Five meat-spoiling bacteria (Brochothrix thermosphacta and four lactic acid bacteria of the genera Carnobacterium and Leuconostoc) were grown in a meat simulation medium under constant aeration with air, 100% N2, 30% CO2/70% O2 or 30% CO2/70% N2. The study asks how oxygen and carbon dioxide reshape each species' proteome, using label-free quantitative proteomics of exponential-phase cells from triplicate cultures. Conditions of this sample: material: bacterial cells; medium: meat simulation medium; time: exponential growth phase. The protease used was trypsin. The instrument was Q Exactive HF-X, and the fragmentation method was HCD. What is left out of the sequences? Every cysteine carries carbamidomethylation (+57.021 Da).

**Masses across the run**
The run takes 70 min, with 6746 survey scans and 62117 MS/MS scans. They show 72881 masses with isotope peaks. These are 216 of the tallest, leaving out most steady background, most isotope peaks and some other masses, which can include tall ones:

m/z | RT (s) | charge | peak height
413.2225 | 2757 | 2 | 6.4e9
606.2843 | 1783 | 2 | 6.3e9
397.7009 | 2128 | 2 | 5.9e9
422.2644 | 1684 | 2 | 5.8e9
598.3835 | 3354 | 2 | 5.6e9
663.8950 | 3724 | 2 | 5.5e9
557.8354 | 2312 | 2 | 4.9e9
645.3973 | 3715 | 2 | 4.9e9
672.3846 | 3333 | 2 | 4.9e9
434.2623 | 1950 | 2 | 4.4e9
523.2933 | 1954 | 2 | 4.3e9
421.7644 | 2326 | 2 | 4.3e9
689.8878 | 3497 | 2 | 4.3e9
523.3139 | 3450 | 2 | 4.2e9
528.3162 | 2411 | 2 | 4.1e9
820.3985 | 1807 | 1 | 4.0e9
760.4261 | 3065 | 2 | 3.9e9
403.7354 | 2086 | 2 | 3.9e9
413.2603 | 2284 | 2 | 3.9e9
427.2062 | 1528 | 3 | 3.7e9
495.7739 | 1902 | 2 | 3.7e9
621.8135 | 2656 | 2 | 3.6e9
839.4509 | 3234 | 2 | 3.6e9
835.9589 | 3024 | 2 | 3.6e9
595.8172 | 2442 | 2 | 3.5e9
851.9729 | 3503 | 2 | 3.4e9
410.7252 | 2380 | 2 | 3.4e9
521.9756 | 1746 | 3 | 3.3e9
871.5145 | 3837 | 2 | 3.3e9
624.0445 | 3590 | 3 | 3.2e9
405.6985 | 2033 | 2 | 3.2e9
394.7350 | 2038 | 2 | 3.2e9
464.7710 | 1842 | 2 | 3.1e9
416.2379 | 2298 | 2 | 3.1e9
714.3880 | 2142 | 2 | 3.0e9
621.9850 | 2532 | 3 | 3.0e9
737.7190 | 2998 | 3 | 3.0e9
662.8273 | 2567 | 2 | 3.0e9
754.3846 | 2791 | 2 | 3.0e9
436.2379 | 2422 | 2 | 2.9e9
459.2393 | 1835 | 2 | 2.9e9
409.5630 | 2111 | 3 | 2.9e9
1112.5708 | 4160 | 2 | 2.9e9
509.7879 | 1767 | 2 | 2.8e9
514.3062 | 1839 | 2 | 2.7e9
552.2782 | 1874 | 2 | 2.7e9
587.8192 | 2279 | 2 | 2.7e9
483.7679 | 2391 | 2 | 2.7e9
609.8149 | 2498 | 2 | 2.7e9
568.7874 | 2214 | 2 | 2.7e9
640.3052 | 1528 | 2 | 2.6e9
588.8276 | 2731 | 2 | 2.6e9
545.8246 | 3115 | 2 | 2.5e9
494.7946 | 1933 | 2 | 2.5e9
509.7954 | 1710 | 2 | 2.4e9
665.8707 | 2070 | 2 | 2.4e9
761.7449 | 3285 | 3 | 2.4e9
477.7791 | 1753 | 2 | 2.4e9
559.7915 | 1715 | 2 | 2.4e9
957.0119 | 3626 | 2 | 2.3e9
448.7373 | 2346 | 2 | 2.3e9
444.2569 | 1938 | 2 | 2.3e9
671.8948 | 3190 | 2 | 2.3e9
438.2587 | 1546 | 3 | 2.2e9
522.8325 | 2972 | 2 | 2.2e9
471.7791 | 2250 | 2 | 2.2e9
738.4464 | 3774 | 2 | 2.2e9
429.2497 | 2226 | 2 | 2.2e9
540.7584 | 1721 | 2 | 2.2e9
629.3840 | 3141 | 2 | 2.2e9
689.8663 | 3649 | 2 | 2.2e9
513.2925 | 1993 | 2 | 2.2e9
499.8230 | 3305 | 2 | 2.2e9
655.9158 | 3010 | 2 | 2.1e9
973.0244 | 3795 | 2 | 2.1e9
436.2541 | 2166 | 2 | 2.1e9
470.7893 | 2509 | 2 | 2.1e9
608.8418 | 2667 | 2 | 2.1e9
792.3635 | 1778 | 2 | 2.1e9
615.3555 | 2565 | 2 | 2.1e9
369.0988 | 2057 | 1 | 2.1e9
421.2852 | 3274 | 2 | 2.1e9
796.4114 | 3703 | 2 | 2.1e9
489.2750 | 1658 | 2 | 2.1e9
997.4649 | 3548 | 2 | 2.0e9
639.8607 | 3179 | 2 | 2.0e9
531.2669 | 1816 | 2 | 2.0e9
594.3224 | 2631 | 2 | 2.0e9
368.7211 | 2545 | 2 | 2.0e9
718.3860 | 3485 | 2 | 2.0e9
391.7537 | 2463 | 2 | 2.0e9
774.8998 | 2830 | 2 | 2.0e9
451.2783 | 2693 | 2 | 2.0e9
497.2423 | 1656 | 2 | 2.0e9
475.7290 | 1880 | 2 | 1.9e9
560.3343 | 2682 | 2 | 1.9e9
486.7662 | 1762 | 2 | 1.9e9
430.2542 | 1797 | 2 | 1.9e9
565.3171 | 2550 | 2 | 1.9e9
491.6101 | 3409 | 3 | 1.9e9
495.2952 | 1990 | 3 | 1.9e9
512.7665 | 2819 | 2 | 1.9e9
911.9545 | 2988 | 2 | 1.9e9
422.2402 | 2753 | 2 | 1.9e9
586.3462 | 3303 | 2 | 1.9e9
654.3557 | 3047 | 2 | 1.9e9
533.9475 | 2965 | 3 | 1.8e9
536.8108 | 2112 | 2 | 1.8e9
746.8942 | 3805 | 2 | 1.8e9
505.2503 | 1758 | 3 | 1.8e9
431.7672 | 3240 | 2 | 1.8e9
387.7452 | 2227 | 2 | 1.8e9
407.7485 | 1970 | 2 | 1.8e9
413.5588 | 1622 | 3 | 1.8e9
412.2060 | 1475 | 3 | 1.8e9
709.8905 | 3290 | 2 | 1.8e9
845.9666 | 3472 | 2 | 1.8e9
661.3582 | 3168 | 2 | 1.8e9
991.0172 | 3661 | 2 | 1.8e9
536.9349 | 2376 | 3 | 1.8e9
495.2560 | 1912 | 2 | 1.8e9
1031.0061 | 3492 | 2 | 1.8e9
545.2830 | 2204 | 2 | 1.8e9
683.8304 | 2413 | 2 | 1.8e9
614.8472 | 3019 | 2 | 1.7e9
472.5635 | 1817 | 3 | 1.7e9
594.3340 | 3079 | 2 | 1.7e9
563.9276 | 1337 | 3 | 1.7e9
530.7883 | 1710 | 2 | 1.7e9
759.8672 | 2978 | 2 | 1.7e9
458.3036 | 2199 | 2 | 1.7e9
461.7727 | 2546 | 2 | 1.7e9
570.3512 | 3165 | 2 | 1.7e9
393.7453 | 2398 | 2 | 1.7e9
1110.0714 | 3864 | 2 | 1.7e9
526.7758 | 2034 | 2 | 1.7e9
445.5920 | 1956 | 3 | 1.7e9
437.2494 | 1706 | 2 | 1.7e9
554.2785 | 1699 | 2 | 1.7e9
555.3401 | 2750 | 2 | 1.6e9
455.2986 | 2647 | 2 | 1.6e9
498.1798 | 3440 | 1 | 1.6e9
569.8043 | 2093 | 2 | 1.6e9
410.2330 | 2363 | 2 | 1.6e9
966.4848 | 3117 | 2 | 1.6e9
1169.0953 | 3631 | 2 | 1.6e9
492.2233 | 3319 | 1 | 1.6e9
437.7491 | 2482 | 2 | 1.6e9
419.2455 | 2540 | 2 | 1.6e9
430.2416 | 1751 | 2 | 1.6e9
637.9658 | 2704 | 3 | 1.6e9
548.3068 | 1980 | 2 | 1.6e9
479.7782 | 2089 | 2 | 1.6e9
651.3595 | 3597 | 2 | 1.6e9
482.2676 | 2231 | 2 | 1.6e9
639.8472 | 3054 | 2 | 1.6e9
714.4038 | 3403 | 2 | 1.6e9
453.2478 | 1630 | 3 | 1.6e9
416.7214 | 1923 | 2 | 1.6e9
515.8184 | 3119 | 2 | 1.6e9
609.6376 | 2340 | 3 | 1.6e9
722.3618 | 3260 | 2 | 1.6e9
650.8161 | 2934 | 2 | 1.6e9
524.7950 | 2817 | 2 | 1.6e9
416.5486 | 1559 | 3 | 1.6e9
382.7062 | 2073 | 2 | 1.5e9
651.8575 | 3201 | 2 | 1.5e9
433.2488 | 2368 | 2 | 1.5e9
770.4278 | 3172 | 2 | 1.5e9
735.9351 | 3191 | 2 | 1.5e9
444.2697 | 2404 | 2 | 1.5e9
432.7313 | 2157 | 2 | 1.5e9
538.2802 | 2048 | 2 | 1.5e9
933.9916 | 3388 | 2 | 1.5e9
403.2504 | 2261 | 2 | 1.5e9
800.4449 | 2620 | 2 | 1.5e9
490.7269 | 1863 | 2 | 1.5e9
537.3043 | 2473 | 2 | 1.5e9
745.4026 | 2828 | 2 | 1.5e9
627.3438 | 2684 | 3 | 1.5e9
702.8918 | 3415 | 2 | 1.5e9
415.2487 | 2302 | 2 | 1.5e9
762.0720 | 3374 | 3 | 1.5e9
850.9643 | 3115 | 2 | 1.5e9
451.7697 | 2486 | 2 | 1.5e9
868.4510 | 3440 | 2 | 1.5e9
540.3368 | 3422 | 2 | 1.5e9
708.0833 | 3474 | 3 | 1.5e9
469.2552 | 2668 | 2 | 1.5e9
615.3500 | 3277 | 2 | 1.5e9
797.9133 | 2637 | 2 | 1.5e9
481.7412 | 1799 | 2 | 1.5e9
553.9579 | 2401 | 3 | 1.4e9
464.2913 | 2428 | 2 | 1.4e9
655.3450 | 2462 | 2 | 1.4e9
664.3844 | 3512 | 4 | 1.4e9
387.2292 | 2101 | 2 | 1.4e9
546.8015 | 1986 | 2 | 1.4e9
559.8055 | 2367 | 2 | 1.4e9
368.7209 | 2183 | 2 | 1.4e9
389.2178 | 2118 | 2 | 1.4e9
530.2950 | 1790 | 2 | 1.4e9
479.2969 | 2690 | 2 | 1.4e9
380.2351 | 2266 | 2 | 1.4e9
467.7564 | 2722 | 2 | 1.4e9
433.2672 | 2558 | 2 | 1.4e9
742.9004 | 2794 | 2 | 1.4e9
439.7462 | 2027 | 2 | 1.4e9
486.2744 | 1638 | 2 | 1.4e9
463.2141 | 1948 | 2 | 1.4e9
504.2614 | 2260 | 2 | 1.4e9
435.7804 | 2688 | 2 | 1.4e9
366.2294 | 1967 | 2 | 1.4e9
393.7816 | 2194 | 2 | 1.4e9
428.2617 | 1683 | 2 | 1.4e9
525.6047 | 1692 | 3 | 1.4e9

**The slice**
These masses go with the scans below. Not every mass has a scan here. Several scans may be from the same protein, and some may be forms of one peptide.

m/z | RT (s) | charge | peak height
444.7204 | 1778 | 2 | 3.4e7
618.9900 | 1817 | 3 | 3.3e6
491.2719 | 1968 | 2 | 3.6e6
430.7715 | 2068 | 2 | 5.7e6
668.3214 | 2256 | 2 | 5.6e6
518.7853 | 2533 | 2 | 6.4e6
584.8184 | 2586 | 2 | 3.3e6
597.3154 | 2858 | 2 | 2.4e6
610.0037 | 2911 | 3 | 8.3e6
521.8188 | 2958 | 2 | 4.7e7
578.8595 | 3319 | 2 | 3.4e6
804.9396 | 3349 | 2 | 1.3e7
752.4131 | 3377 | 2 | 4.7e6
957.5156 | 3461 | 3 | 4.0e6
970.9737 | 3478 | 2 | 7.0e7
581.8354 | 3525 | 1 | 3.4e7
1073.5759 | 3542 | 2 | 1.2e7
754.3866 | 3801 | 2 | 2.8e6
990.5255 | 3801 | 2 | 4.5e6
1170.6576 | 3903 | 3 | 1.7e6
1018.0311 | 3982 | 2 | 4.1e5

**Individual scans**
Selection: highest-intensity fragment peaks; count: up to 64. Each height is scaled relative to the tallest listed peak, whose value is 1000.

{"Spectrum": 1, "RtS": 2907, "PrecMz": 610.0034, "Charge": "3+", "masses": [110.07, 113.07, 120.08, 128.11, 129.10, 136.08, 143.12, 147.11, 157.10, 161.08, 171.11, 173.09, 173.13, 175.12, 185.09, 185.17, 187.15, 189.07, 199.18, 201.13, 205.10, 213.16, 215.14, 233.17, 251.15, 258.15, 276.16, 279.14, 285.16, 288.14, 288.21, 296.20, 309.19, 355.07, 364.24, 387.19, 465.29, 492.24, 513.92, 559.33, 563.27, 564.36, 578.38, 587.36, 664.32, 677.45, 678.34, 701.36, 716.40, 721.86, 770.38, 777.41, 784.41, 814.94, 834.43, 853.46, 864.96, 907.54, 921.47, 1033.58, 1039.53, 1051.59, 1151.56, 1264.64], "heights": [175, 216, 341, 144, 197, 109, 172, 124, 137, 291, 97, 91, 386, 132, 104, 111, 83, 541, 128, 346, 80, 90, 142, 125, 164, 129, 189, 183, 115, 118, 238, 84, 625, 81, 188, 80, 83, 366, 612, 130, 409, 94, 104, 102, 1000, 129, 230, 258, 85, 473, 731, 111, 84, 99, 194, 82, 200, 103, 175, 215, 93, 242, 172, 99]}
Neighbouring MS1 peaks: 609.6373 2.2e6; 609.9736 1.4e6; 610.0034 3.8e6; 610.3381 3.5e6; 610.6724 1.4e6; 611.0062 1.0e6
Interpreted peaks: 110.07 -> H immonium | 129.10 -> y1-H2O | 147.11 -> y1 | 173.13 -> a2 | 201.13 -> b2 | 258.15 -> y2-H2O | 276.16 -> y2 | 296.20 -> b3-H2O | 364.24 -> internal-LIH | 387.19 -> y3-H2O | 465.29 -> internal-TLIH | 492.24 -> y4 | 563.27 -> y5 | 564.36 -> b5 | 664.32 -> y6 | 677.45 -> b6 | 701.36 -> y13^2+ | 777.41 -> y7 | 834.43 -> y8 | 864.96 -> y16^2+ | 907.54 -> b8 | 921.47 -> y9 | 1033.58 -> b10-H2O | 1051.59 -> b10 | 1151.56 -> y11 | 1264.64 -> y12
Call: VTLIHLTESGITASEEK, 99%
Protein: MarR family transcriptional regulator (CKN69_01275, A0A7Z8D1P9)

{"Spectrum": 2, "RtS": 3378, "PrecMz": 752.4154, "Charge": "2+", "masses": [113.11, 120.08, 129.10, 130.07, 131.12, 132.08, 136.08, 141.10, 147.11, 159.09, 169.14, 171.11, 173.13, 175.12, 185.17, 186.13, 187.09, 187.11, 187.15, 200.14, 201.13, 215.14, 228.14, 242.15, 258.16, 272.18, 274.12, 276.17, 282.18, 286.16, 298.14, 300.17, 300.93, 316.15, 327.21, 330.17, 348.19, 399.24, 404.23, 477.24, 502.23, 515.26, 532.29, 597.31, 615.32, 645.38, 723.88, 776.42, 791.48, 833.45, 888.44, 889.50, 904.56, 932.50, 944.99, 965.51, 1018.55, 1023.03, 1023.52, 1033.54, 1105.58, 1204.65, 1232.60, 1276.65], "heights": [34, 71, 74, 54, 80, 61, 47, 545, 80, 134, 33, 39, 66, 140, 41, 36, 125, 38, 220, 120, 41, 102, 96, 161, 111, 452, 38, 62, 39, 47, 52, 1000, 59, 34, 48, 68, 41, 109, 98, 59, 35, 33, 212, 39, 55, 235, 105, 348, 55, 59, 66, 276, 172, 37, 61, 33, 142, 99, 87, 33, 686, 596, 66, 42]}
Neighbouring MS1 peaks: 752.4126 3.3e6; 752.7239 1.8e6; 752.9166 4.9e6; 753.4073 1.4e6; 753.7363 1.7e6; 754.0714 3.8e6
Interpreted peaks: 159.09 -> W immonium | 175.12 -> y1 | 187.11 -> internal-VS | 242.15 -> internal-LQ | 258.16 -> internal-WV-CO | 272.18 -> a2 | 276.17 -> y2 | 286.16 -> internal-WV | 298.14 -> internal-VSE-H2O | 300.17 -> b2 | 316.15 -> internal-VSE | 330.17 -> internal-SEI | 399.24 -> b3 | 404.23 -> y3 | 515.26 -> y4-NH3 | 532.29 -> y4 | 597.31 -> b5-H2O | 615.32 -> b5 | 645.38 -> y5 | 776.42 -> y6 | 889.50 -> y7 | 1018.55 -> y8 | 1105.58 -> y9 | 1204.65 -> y10
Call: IWVSEIMLQQTR, 99%
Protein: Adenine DNA glycosylase (mutY, A0A7Z8D1N1)

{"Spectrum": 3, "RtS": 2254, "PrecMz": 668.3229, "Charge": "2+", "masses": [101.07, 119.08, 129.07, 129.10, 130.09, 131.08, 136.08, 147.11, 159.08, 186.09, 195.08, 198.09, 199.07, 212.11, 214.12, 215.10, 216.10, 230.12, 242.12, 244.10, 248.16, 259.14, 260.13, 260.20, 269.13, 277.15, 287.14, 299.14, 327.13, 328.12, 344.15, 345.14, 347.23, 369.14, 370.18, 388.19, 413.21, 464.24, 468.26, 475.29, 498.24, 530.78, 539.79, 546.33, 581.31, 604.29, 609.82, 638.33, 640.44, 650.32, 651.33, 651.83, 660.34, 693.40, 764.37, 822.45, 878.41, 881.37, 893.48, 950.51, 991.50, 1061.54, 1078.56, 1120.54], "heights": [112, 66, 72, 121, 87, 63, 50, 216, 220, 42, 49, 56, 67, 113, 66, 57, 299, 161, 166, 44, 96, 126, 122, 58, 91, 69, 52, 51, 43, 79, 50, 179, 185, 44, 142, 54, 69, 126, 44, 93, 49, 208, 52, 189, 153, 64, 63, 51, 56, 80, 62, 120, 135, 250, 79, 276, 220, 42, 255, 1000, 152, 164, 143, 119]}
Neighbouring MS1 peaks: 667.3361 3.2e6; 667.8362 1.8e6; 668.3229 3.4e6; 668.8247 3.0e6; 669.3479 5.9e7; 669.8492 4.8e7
Interpreted peaks: 129.10 -> y1-H2O | 130.09 -> y1-NH3 | 147.11 -> y1 | 198.09 -> b2-H2O | 199.07 -> b2-NH3 | 216.10 -> b2 | 248.16 -> y2 | 327.13 -> b3-H2O | 328.12 -> b3-NH3 | 345.14 -> b3 | 464.24 -> y4 | 650.32 -> y5 | 764.37 -> y6 | 878.41 -> y7 | 991.50 -> y8 | 1120.54 -> y9
Call: TNELNNWSETK, 99%
Protein: Adenine DNA glycosylase (mutY, A0A7Z8D1N1)

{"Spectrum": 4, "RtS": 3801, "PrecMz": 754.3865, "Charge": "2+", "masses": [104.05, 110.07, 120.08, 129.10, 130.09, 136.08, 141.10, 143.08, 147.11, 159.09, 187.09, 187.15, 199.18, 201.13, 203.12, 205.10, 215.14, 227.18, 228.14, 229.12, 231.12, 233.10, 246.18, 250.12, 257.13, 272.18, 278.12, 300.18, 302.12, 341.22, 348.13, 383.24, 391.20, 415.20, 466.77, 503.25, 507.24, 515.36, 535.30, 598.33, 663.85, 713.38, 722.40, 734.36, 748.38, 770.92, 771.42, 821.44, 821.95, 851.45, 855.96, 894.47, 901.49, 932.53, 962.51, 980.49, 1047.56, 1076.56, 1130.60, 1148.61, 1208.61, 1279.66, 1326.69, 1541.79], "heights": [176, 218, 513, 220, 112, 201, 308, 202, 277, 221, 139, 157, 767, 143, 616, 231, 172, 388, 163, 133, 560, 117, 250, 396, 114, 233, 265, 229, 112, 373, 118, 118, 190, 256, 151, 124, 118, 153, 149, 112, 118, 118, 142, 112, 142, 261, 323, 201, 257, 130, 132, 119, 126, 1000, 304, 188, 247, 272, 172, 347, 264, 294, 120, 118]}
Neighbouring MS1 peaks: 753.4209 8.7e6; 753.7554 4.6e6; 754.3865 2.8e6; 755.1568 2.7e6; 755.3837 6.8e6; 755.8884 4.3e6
Interpreted peaks: 104.05 -> M immonium | 129.10 -> y1-H2O | 130.09 -> y1-NH3 | 147.11 -> y1 | 159.09 -> W immonium | 272.18 -> a2 | 300.18 -> b2 | 415.20 -> b3 | 851.45 -> y7 | 980.49 -> y8 | 1076.56 -> y9-NH3 | 1208.61 -> y10
Call: LWDIEMMSIELK, 90%
Protein: YqgQ family protein (MX635_06570, A0AAW8RC12)
Likely also present: MVMTDPIADFLTR [z=2] - 231.12 -> b2 | 932.53 -> y8 | 1047.56 -> y9 | 1148.61 -> y10 | 1279.66 -> y11

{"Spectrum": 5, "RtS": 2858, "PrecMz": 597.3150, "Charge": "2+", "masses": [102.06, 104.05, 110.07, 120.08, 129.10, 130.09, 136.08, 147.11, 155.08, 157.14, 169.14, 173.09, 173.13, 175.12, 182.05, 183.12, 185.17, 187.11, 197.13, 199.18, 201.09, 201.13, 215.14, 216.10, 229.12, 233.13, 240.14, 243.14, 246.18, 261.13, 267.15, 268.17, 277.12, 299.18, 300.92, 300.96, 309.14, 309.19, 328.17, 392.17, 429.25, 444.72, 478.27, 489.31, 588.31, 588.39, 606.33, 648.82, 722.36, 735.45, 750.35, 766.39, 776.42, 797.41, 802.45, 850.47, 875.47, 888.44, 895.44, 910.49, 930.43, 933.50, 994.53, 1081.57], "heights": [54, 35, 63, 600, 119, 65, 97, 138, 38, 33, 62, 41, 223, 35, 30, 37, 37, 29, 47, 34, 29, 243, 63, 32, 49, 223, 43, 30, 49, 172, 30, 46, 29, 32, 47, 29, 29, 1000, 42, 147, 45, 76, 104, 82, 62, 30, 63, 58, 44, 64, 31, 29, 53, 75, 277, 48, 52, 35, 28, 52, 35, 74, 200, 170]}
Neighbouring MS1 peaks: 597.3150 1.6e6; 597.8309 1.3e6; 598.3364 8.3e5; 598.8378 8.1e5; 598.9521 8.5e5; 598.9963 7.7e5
Interpreted peaks: none made
Call: unknown

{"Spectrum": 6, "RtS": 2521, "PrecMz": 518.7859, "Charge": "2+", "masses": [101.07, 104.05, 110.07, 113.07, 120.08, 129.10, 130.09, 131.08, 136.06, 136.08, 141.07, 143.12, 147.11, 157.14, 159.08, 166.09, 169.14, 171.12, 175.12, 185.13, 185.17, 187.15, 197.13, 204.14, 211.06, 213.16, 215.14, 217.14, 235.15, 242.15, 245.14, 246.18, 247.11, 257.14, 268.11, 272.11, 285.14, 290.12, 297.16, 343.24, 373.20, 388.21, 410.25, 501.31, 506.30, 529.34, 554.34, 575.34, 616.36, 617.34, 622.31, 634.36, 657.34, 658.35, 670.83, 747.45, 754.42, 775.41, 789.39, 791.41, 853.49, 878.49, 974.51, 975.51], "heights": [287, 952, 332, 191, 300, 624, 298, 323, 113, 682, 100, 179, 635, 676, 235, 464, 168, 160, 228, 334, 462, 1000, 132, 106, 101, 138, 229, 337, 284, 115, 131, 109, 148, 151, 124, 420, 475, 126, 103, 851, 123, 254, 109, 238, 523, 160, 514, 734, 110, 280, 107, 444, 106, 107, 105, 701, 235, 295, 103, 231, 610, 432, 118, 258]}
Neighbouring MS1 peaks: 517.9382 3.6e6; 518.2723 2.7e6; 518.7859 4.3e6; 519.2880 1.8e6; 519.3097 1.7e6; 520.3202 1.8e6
Interpreted peaks: 101.07 -> Q immonium | 104.05 -> M immonium | 129.10 -> y1-H2O | 130.09 -> y1-NH3 | 131.08 -> a2 | 136.08 -> Y immonium | 141.07 -> b2-H2O | 147.11 -> y1 | 159.08 -> b2 | 246.18 -> y2 | 272.11 -> b3-H2O | 290.12 -> b3 | 343.24 -> y3 | 373.20 -> internal-MLQ | 506.30 -> y4 | 617.34 -> y5-NH3 | 634.36 -> y5 | 747.45 -> y6 | 878.49 -> y7
Call: GTMLQYPVK, 99%
Protein: Adenine DNA glycosylase (mutY, A0A7Z8D1N1)

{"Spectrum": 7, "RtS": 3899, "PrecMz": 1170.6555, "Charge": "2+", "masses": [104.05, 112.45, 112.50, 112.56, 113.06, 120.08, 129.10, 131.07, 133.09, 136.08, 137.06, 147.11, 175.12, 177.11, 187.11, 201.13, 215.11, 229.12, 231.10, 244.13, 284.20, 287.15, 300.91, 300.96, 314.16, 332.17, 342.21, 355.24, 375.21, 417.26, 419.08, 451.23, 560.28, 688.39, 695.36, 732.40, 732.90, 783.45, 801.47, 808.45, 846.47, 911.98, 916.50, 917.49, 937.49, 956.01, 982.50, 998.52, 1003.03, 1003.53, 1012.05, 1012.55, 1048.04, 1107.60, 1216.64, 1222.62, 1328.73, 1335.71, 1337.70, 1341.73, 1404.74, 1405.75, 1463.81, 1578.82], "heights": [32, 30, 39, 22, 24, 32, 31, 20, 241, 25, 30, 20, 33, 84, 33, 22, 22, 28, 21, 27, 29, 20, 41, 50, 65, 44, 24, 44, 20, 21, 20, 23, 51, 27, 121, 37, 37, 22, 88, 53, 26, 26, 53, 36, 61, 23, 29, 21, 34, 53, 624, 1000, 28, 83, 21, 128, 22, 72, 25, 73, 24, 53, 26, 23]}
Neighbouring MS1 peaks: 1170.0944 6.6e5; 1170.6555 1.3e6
Interpreted peaks: none made
Call: no peptide assigned

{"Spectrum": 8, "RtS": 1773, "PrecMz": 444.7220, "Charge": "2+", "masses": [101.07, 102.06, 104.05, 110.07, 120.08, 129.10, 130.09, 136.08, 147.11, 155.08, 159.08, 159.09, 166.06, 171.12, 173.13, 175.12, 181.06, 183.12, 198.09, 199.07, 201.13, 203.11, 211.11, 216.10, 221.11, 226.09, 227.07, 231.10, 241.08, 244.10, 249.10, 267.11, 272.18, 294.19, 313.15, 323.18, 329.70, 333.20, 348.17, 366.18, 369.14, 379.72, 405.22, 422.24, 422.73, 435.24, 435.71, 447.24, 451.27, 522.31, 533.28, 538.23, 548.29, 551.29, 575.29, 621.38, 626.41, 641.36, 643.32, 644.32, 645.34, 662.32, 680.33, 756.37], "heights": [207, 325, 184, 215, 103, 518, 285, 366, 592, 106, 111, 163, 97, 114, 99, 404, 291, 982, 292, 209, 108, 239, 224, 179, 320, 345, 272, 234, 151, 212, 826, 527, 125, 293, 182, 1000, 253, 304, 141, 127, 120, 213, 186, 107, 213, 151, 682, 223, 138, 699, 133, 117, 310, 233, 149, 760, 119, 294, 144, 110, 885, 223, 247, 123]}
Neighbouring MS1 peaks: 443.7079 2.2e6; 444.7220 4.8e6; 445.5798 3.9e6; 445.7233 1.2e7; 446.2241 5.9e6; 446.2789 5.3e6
Interpreted peaks: 101.07 -> a1 | 129.10 -> y1-H2O | 130.09 -> y1-NH3 | 147.11 -> y1 | 159.09 -> W immonium | 216.10 -> a2 | 226.09 -> b2-H2O | 227.07 -> b2-NH3 | 244.10 -> b2 | 313.15 -> a3 | 323.18 -> y5^2+ | 333.20 -> y2 | 435.71 -> precursor-H2O^2+ | 447.24 -> y3 | 538.23 -> b5-H2O | 548.29 -> y4 | 645.34 -> y5
Call: QDPTNWK, 99%
Protein: Orotate phosphoribosyltransferase (pyrE, A0A7Z8G475)

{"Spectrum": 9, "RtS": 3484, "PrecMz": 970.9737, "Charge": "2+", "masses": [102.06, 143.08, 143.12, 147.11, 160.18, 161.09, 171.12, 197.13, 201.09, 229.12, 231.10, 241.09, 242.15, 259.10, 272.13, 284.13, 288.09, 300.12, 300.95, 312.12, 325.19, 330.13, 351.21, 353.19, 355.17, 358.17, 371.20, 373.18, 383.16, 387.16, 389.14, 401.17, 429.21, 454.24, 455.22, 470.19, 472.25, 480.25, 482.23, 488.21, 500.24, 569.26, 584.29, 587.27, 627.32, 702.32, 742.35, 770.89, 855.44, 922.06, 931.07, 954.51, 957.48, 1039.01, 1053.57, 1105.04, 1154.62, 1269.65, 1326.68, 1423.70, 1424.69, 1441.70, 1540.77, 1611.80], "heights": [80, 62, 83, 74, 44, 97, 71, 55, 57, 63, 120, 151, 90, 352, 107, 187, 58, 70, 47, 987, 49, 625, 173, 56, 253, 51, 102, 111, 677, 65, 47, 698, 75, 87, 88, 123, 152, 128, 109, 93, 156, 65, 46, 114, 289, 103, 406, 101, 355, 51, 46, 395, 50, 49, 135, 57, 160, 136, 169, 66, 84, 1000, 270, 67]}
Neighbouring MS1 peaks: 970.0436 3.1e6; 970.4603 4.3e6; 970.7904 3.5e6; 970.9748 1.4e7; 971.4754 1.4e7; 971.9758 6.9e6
Interpreted peaks: none made
Call: not identified

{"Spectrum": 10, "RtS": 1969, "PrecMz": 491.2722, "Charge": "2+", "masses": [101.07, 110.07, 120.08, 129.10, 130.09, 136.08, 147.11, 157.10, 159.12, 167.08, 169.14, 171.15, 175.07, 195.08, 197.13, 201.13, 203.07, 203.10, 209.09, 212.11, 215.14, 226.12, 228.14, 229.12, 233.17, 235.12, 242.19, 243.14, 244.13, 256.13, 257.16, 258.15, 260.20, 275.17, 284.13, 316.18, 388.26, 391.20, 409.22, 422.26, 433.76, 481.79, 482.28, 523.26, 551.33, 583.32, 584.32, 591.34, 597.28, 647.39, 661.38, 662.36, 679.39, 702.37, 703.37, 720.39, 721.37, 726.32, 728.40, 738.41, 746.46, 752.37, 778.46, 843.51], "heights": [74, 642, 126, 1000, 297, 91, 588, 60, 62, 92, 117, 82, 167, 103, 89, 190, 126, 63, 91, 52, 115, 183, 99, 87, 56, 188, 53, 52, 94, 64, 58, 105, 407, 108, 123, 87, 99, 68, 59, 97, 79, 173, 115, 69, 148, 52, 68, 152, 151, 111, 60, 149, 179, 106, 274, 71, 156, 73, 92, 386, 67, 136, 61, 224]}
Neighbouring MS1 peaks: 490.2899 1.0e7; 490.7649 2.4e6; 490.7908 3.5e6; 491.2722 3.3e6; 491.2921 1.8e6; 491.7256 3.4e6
Interpreted peaks: 120.08 -> F immonium | 129.10 -> y1-H2O | 130.09 -> y1-NH3 | 147.11 -> y1 | 226.12 -> b2-H2O | 242.19 -> y2-H2O | 244.13 -> b2 | 260.20 -> y2 | 391.20 -> b3 | 409.22 -> b7-H2O^2+ | 433.76 -> y7^2+ | 591.34 -> y5 | 738.41 -> y6
Call: DKFTETLK, 85% or other, 15%
Protein: histidine kinase (CKN69_03190, A0A7Z8CZS7)

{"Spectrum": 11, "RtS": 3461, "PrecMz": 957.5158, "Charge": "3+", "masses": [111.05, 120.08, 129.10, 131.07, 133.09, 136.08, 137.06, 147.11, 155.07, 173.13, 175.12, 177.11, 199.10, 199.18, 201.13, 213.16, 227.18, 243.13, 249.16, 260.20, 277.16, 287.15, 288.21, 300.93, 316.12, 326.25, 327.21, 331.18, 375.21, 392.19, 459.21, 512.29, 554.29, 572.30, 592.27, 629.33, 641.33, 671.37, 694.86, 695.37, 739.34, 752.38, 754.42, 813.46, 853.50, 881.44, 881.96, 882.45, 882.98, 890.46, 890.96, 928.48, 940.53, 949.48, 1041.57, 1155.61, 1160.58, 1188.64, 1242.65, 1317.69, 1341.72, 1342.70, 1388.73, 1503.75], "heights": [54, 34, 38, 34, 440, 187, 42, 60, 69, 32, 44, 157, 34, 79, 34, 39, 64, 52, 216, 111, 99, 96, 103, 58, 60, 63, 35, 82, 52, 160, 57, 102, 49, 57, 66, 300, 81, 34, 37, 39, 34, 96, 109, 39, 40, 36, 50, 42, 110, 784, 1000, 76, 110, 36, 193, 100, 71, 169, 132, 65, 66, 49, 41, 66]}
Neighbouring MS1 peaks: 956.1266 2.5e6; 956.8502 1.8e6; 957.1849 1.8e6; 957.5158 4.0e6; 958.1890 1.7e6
Interpreted peaks: none made
Call: unidentified

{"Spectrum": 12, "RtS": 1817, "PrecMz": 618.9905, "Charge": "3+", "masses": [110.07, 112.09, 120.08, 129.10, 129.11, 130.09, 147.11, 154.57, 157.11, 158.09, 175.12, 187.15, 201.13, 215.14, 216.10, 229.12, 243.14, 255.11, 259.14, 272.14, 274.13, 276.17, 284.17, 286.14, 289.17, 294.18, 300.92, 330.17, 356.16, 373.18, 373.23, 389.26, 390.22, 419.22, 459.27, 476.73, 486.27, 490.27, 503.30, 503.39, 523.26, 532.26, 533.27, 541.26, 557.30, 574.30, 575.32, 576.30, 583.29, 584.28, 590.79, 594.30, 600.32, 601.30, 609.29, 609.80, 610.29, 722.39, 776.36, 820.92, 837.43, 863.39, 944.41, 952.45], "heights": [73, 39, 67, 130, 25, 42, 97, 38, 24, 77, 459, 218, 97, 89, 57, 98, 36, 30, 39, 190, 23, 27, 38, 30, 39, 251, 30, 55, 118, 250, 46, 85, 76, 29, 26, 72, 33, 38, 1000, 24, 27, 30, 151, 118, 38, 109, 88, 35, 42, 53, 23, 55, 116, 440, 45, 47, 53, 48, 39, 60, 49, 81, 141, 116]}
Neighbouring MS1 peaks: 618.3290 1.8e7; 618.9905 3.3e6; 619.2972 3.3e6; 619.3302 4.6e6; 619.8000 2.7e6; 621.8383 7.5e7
Interpreted peaks: 110.07 -> H immonium | 129.10 -> y1-H2O | 130.09 -> y1-NH3 | 147.11 -> y1 | 187.15 -> a2 | 215.14 -> b2 | 776.36 -> y7 | 820.92 -> y16^2+ | 863.39 -> y8
Call: TIIAAHNGTISGENNQSK, 60% or other, 40%
Protein: histidine kinase (CKN69_03190, A0A7Z8CZS7), if the peptide is right

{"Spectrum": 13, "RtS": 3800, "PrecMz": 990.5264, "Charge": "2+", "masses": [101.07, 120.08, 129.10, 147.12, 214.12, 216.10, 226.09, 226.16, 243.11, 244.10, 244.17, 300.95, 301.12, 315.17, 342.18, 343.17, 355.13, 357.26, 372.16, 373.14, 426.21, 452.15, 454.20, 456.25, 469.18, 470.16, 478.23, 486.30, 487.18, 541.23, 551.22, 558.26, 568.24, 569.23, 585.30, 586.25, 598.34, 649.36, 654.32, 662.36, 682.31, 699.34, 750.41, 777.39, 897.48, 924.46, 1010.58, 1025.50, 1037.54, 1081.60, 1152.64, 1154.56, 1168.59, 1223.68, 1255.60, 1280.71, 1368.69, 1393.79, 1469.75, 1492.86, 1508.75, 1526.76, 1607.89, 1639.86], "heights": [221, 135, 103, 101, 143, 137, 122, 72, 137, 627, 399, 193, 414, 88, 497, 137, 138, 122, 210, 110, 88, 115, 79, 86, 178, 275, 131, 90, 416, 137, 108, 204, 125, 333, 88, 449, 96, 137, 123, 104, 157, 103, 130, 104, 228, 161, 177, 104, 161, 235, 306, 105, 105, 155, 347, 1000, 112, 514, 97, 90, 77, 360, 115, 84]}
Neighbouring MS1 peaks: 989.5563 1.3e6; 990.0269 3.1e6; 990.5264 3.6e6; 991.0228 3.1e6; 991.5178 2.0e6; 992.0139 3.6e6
Interpreted peaks: 120.08 -> F immonium | 129.10 -> y1-H2O | 147.12 -> y1 | 214.12 -> internal-AAA | 216.10 -> a2 | 226.09 -> b2-H2O | 226.16 -> y2-H2O | 244.10 -> b2 | 244.17 -> y2 | 301.12 -> b3 | 343.17 -> internal-GADV | 355.13 -> b4-NH3 | 357.26 -> y3 | 372.16 -> b4 | 373.14 -> internal-EGAD | 469.18 -> b5-H2O | 470.16 -> b5-NH3 | 486.30 -> y4 | 487.18 -> b5 | 558.26 -> a6 | 568.24 -> b6-H2O | 569.23 -> b6-NH3 | 586.25 -> b6 | 649.36 -> y5 | 682.31 -> b7-NH3 | 699.34 -> b7 | 750.41 -> y6 | 897.48 -> y7 | 1010.58 -> y8 | 1081.60 -> y9 | 1152.64 -> y10 | 1223.68 -> y11 | 1280.71 -> y12 | 1393.79 -> y13 | 1492.86 -> y14 | 1607.89 -> y15
Call: NEGADVIGAAAIFTYELPK with an M+1 precursor, 99%
Protein: Orotate phosphoribosyltransferase (pyrE, A0A7Z8G475)

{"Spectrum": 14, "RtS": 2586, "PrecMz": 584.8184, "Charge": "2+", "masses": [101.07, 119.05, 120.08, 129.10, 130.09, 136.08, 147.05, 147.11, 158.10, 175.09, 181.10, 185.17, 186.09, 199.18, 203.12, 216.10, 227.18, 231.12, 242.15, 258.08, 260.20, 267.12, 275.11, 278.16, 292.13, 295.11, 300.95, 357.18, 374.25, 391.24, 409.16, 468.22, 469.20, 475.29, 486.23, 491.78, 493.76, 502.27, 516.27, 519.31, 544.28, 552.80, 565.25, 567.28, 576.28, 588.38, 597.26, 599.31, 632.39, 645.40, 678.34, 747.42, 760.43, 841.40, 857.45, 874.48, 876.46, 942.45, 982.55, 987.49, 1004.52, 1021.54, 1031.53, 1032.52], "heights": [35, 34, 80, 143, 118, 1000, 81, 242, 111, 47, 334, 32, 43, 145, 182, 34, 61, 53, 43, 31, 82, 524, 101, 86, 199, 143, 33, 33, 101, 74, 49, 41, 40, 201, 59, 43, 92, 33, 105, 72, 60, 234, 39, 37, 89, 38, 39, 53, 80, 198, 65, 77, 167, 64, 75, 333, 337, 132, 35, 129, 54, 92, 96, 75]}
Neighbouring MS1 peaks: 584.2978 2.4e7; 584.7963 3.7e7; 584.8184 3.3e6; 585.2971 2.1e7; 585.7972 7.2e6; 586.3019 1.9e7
Interpreted peaks: 129.10 -> y1-H2O | 130.09 -> y1-NH3 | 136.08 -> Y immonium | 147.11 -> y1 | 199.18 -> a2 | 227.18 -> b2 | 565.25 -> y5 | 678.34 -> y6 | 841.40 -> y7 | 942.45 -> y8
Call: LLTYIDDTSK, 99%
Protein: histidine kinase (CKN69_03190, A0A7Z8CZS7)
Likely also present: YQEDIQLMK [z=2] - 278.16 -> y2 | 292.13 -> b2 | 391.24 -> y3 | 519.31 -> y4 | 632.39 -> y5 | 747.42 -> y6 | 876.46 -> y7 | 1004.52 -> y8

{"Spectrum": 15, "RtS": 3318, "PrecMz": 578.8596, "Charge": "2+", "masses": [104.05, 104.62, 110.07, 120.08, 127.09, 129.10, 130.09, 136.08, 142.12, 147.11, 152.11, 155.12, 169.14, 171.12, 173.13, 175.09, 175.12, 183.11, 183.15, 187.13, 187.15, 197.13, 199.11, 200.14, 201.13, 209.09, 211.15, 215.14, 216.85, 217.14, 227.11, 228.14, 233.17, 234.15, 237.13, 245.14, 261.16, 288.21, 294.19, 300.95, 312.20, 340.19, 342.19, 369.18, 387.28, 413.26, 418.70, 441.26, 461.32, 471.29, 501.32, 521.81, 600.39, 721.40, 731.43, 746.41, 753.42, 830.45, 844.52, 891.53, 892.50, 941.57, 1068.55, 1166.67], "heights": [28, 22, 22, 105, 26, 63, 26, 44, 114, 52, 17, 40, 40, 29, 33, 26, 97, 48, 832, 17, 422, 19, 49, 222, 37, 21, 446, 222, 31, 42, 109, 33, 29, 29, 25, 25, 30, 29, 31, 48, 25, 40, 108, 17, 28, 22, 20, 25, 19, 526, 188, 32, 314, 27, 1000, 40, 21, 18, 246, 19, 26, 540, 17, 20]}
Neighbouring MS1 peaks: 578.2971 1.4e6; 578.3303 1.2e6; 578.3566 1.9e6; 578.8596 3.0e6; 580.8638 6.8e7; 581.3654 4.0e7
Interpreted peaks: 104.05 -> M immonium | 171.12 -> internal-TP-CO | 175.12 -> y1 | 183.15 -> internal-PI-CO | 187.15 -> a2 | 197.13 -> b2-H2O | 199.11 -> internal-TP | 211.15 -> internal-PI | 215.14 -> b2 | 217.14 -> internal-IM-CO | 245.14 -> internal-IM | 288.21 -> y2 | 294.19 -> b3-H2O | 312.20 -> b3 | 342.19 -> internal-PIM | 387.28 -> y3 | 441.26 -> internal-PIMV | 471.29 -> y8^2+ | 501.32 -> y4 | 521.81 -> y9^2+ | 600.39 -> y5 | 731.43 -> y6 | 844.52 -> y7 | 941.57 -> y8
Call: ITPIMVNVLR with an M+1 precursor, 99%
Protein: histidine kinase (CKN69_03190, A0A7Z8CZS7)

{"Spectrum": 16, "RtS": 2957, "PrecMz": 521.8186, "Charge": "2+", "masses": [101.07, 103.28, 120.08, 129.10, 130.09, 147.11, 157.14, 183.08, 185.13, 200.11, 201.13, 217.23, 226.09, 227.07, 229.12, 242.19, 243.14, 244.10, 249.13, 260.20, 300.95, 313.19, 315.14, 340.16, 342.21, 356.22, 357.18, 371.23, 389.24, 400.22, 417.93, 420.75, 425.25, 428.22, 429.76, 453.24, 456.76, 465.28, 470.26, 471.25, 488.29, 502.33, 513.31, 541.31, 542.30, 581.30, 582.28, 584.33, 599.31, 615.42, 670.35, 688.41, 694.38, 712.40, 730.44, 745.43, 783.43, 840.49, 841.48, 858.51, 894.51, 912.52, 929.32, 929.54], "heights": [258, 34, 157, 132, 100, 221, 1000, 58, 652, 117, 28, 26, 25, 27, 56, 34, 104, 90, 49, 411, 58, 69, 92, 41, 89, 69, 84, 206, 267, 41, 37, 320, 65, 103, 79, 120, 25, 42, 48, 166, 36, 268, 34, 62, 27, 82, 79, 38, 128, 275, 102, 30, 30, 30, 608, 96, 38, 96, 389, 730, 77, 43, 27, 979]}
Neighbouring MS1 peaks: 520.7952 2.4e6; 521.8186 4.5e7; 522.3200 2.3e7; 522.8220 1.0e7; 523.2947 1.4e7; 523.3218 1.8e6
Interpreted peaks: 101.07 -> Q immonium | 129.10 -> y1-H2O | 130.09 -> y1-NH3 | 147.11 -> y1 | 157.14 -> a2 | 185.13 -> b2 | 200.11 -> internal-AQ | 201.13 -> internal-DL-CO | 229.12 -> internal-DL | 242.19 -> y2-H2O | 243.14 -> internal-LE | 244.10 -> internal-QD | 260.20 -> y2 | 313.19 -> b3 | 315.14 -> internal-AQD | 342.21 -> internal-DLL | 356.22 -> internal-LLE | 357.18 -> internal-QDL | 371.23 -> y3-H2O | 389.24 -> y3 | 400.22 -> a4 | 420.75 -> y7-H2O^2+ | 428.22 -> b4 | 429.76 -> y7^2+ | 456.76 -> y8-NH3^2+ | 465.28 -> y8^2+ | 470.26 -> internal-QDLL | 471.25 -> internal-DLLE | 502.33 -> y4 | 513.31 -> precursor-NH3^2+ | 541.31 -> b5 | 615.42 -> y5 | 730.44 -> y6 | 783.43 -> b7 | 840.49 -> y7-H2O | 841.48 -> y7-NH3 | 858.51 -> y7 | 912.52 -> y8-NH3 | 929.54 -> y8
Call: IAQDLLEIK, 99%
Protein: Orotate phosphoribosyltransferase (pyrE, A0A7Z8G475)

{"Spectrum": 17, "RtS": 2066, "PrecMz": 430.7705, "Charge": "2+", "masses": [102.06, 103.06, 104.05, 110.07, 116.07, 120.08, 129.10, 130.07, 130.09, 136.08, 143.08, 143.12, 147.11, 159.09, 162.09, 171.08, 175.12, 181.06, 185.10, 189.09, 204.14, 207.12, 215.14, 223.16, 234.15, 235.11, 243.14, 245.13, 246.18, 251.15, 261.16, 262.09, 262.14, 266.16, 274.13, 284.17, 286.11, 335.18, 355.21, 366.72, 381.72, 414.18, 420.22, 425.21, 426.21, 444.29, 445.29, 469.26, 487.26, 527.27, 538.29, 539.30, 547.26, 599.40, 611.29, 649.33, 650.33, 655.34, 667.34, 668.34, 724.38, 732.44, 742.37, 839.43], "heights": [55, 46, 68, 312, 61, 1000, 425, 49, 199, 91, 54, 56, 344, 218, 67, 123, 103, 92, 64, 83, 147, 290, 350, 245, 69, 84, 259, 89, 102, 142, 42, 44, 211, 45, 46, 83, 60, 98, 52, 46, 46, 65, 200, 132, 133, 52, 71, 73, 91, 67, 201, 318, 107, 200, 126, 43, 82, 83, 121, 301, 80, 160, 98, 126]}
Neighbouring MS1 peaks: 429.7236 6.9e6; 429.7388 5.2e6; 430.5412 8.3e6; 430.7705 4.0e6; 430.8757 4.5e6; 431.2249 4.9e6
Interpreted peaks: 120.08 -> F immonium | 130.09 -> y1-NH3 | 147.11 -> y1 | 246.18 -> y2 | 355.21 -> b3-H2O | 366.72 -> y6^2+ | 732.44 -> y6
Call: KPFIEVK, 90%
Protein: Adenine DNA glycosylase (mutY, A0A7Z8D1N1)

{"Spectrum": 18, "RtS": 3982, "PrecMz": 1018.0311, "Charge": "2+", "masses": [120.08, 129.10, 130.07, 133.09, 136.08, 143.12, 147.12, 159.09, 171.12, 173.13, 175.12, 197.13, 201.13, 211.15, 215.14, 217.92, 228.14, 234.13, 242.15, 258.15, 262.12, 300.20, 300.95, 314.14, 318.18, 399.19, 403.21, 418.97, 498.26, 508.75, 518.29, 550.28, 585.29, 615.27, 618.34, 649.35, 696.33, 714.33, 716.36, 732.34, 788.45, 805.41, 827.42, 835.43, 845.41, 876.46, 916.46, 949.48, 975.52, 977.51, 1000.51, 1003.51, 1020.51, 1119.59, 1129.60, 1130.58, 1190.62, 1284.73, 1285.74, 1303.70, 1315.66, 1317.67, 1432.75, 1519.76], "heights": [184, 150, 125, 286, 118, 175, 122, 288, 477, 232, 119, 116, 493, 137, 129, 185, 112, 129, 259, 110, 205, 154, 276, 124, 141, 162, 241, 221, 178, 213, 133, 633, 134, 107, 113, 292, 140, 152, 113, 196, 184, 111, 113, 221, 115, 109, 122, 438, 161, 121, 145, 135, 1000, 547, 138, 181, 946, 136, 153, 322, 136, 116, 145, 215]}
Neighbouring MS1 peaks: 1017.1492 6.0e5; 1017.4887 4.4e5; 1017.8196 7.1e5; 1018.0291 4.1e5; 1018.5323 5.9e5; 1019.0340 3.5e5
Interpreted peaks: 120.08 -> F immonium | 143.12 -> internal-AV-CO | 159.09 -> W immonium | 171.12 -> internal-AV | 173.13 -> a2 | 175.12 -> y1 | 201.13 -> b2 | 234.13 -> internal-FN-CO | 242.15 -> internal-AVA | 262.12 -> internal-FN | 300.20 -> b3 | 403.21 -> y3 | 498.26 -> b5-H2O | 550.28 -> y4 | 585.29 -> b6-H2O | 649.35 -> y5 | 714.33 -> b7-H2O | 732.34 -> b7 | 827.42 -> b8-H2O | 835.43 -> y6 | 916.46 -> b9 | 949.48 -> y7 | 1020.51 -> y8 | 1119.59 -> y9 | 1190.62 -> y10 | 1303.70 -> y11 | 1432.75 -> y12 | 1519.76 -> y13
Call: SLVSESEIAVANWVFNNR, 99%
Protein: histidine kinase (CKN69_03190, A0A7Z8CZS7)

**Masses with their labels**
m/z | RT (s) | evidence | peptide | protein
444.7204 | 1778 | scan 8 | QDPTNWK | pyrE
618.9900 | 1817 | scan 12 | TIIAAHNGTISGENNQSK (uncertain) | histidine kinase (A0A7Z8CZS7), if the peptide is right
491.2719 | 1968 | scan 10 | DKFTETLK | histidine kinase (A0A7Z8CZS7)
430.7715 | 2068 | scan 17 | KPFIEVK | mutY
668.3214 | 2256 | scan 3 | TNELNNWSETK | mutY
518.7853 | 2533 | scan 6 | GTMLQYPVK | mutY
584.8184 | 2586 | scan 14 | LLTYIDDTSK | histidine kinase (A0A7Z8CZS7)
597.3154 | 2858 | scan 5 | unknown | -
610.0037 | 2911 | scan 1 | VTLIHLTESGITASEEK | MarR family transcriptional regulator (A0A7Z8D1P9)
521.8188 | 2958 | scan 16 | IAQDLLEIK | pyrE
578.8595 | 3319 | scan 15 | ITPIMVNVLR with an M+1 precursor | histidine kinase (A0A7Z8CZS7)
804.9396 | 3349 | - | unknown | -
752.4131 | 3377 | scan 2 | IWVSEIMLQQTR | mutY
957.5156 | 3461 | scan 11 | unknown | -
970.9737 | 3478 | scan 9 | unknown | -
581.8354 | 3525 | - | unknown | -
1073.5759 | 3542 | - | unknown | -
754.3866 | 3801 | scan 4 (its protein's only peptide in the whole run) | LWDIEMMSIELK | YqgQ family protein (A0AAW8RC12) (rests on one peptide)
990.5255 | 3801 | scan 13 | NEGADVIGAAAIFTYELPK with an M+1 precursor | pyrE
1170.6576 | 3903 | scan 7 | unknown | -
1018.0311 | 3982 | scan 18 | SLVSESEIAVANWVFNNR | histidine kinase (A0A7Z8CZS7)

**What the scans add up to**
- Scans 2, 3, 6 and 17: 4 peptides of Adenine DNA glycosylase (mutY, A0A7Z8D1N1). These scans cover residues 2-12, 42-53, 223-231 and 323-329 of its 389 residues.
- Scans 8, 13 and 16: 3 peptides of Orotate phosphoribosyltransferase (pyrE, A0A7Z8G475). These scans cover residues 7-15, 140-158 and 202-208 of its 209 residues.
- Scans 10, 14, 15 and 18: 4 peptides of histidine kinase (CKN69_03190, A0A7Z8CZS7). These scans cover residues 250-259, 574-591, 702-709 and 806-815 of its 905 residues. Scan 12 may belong here too.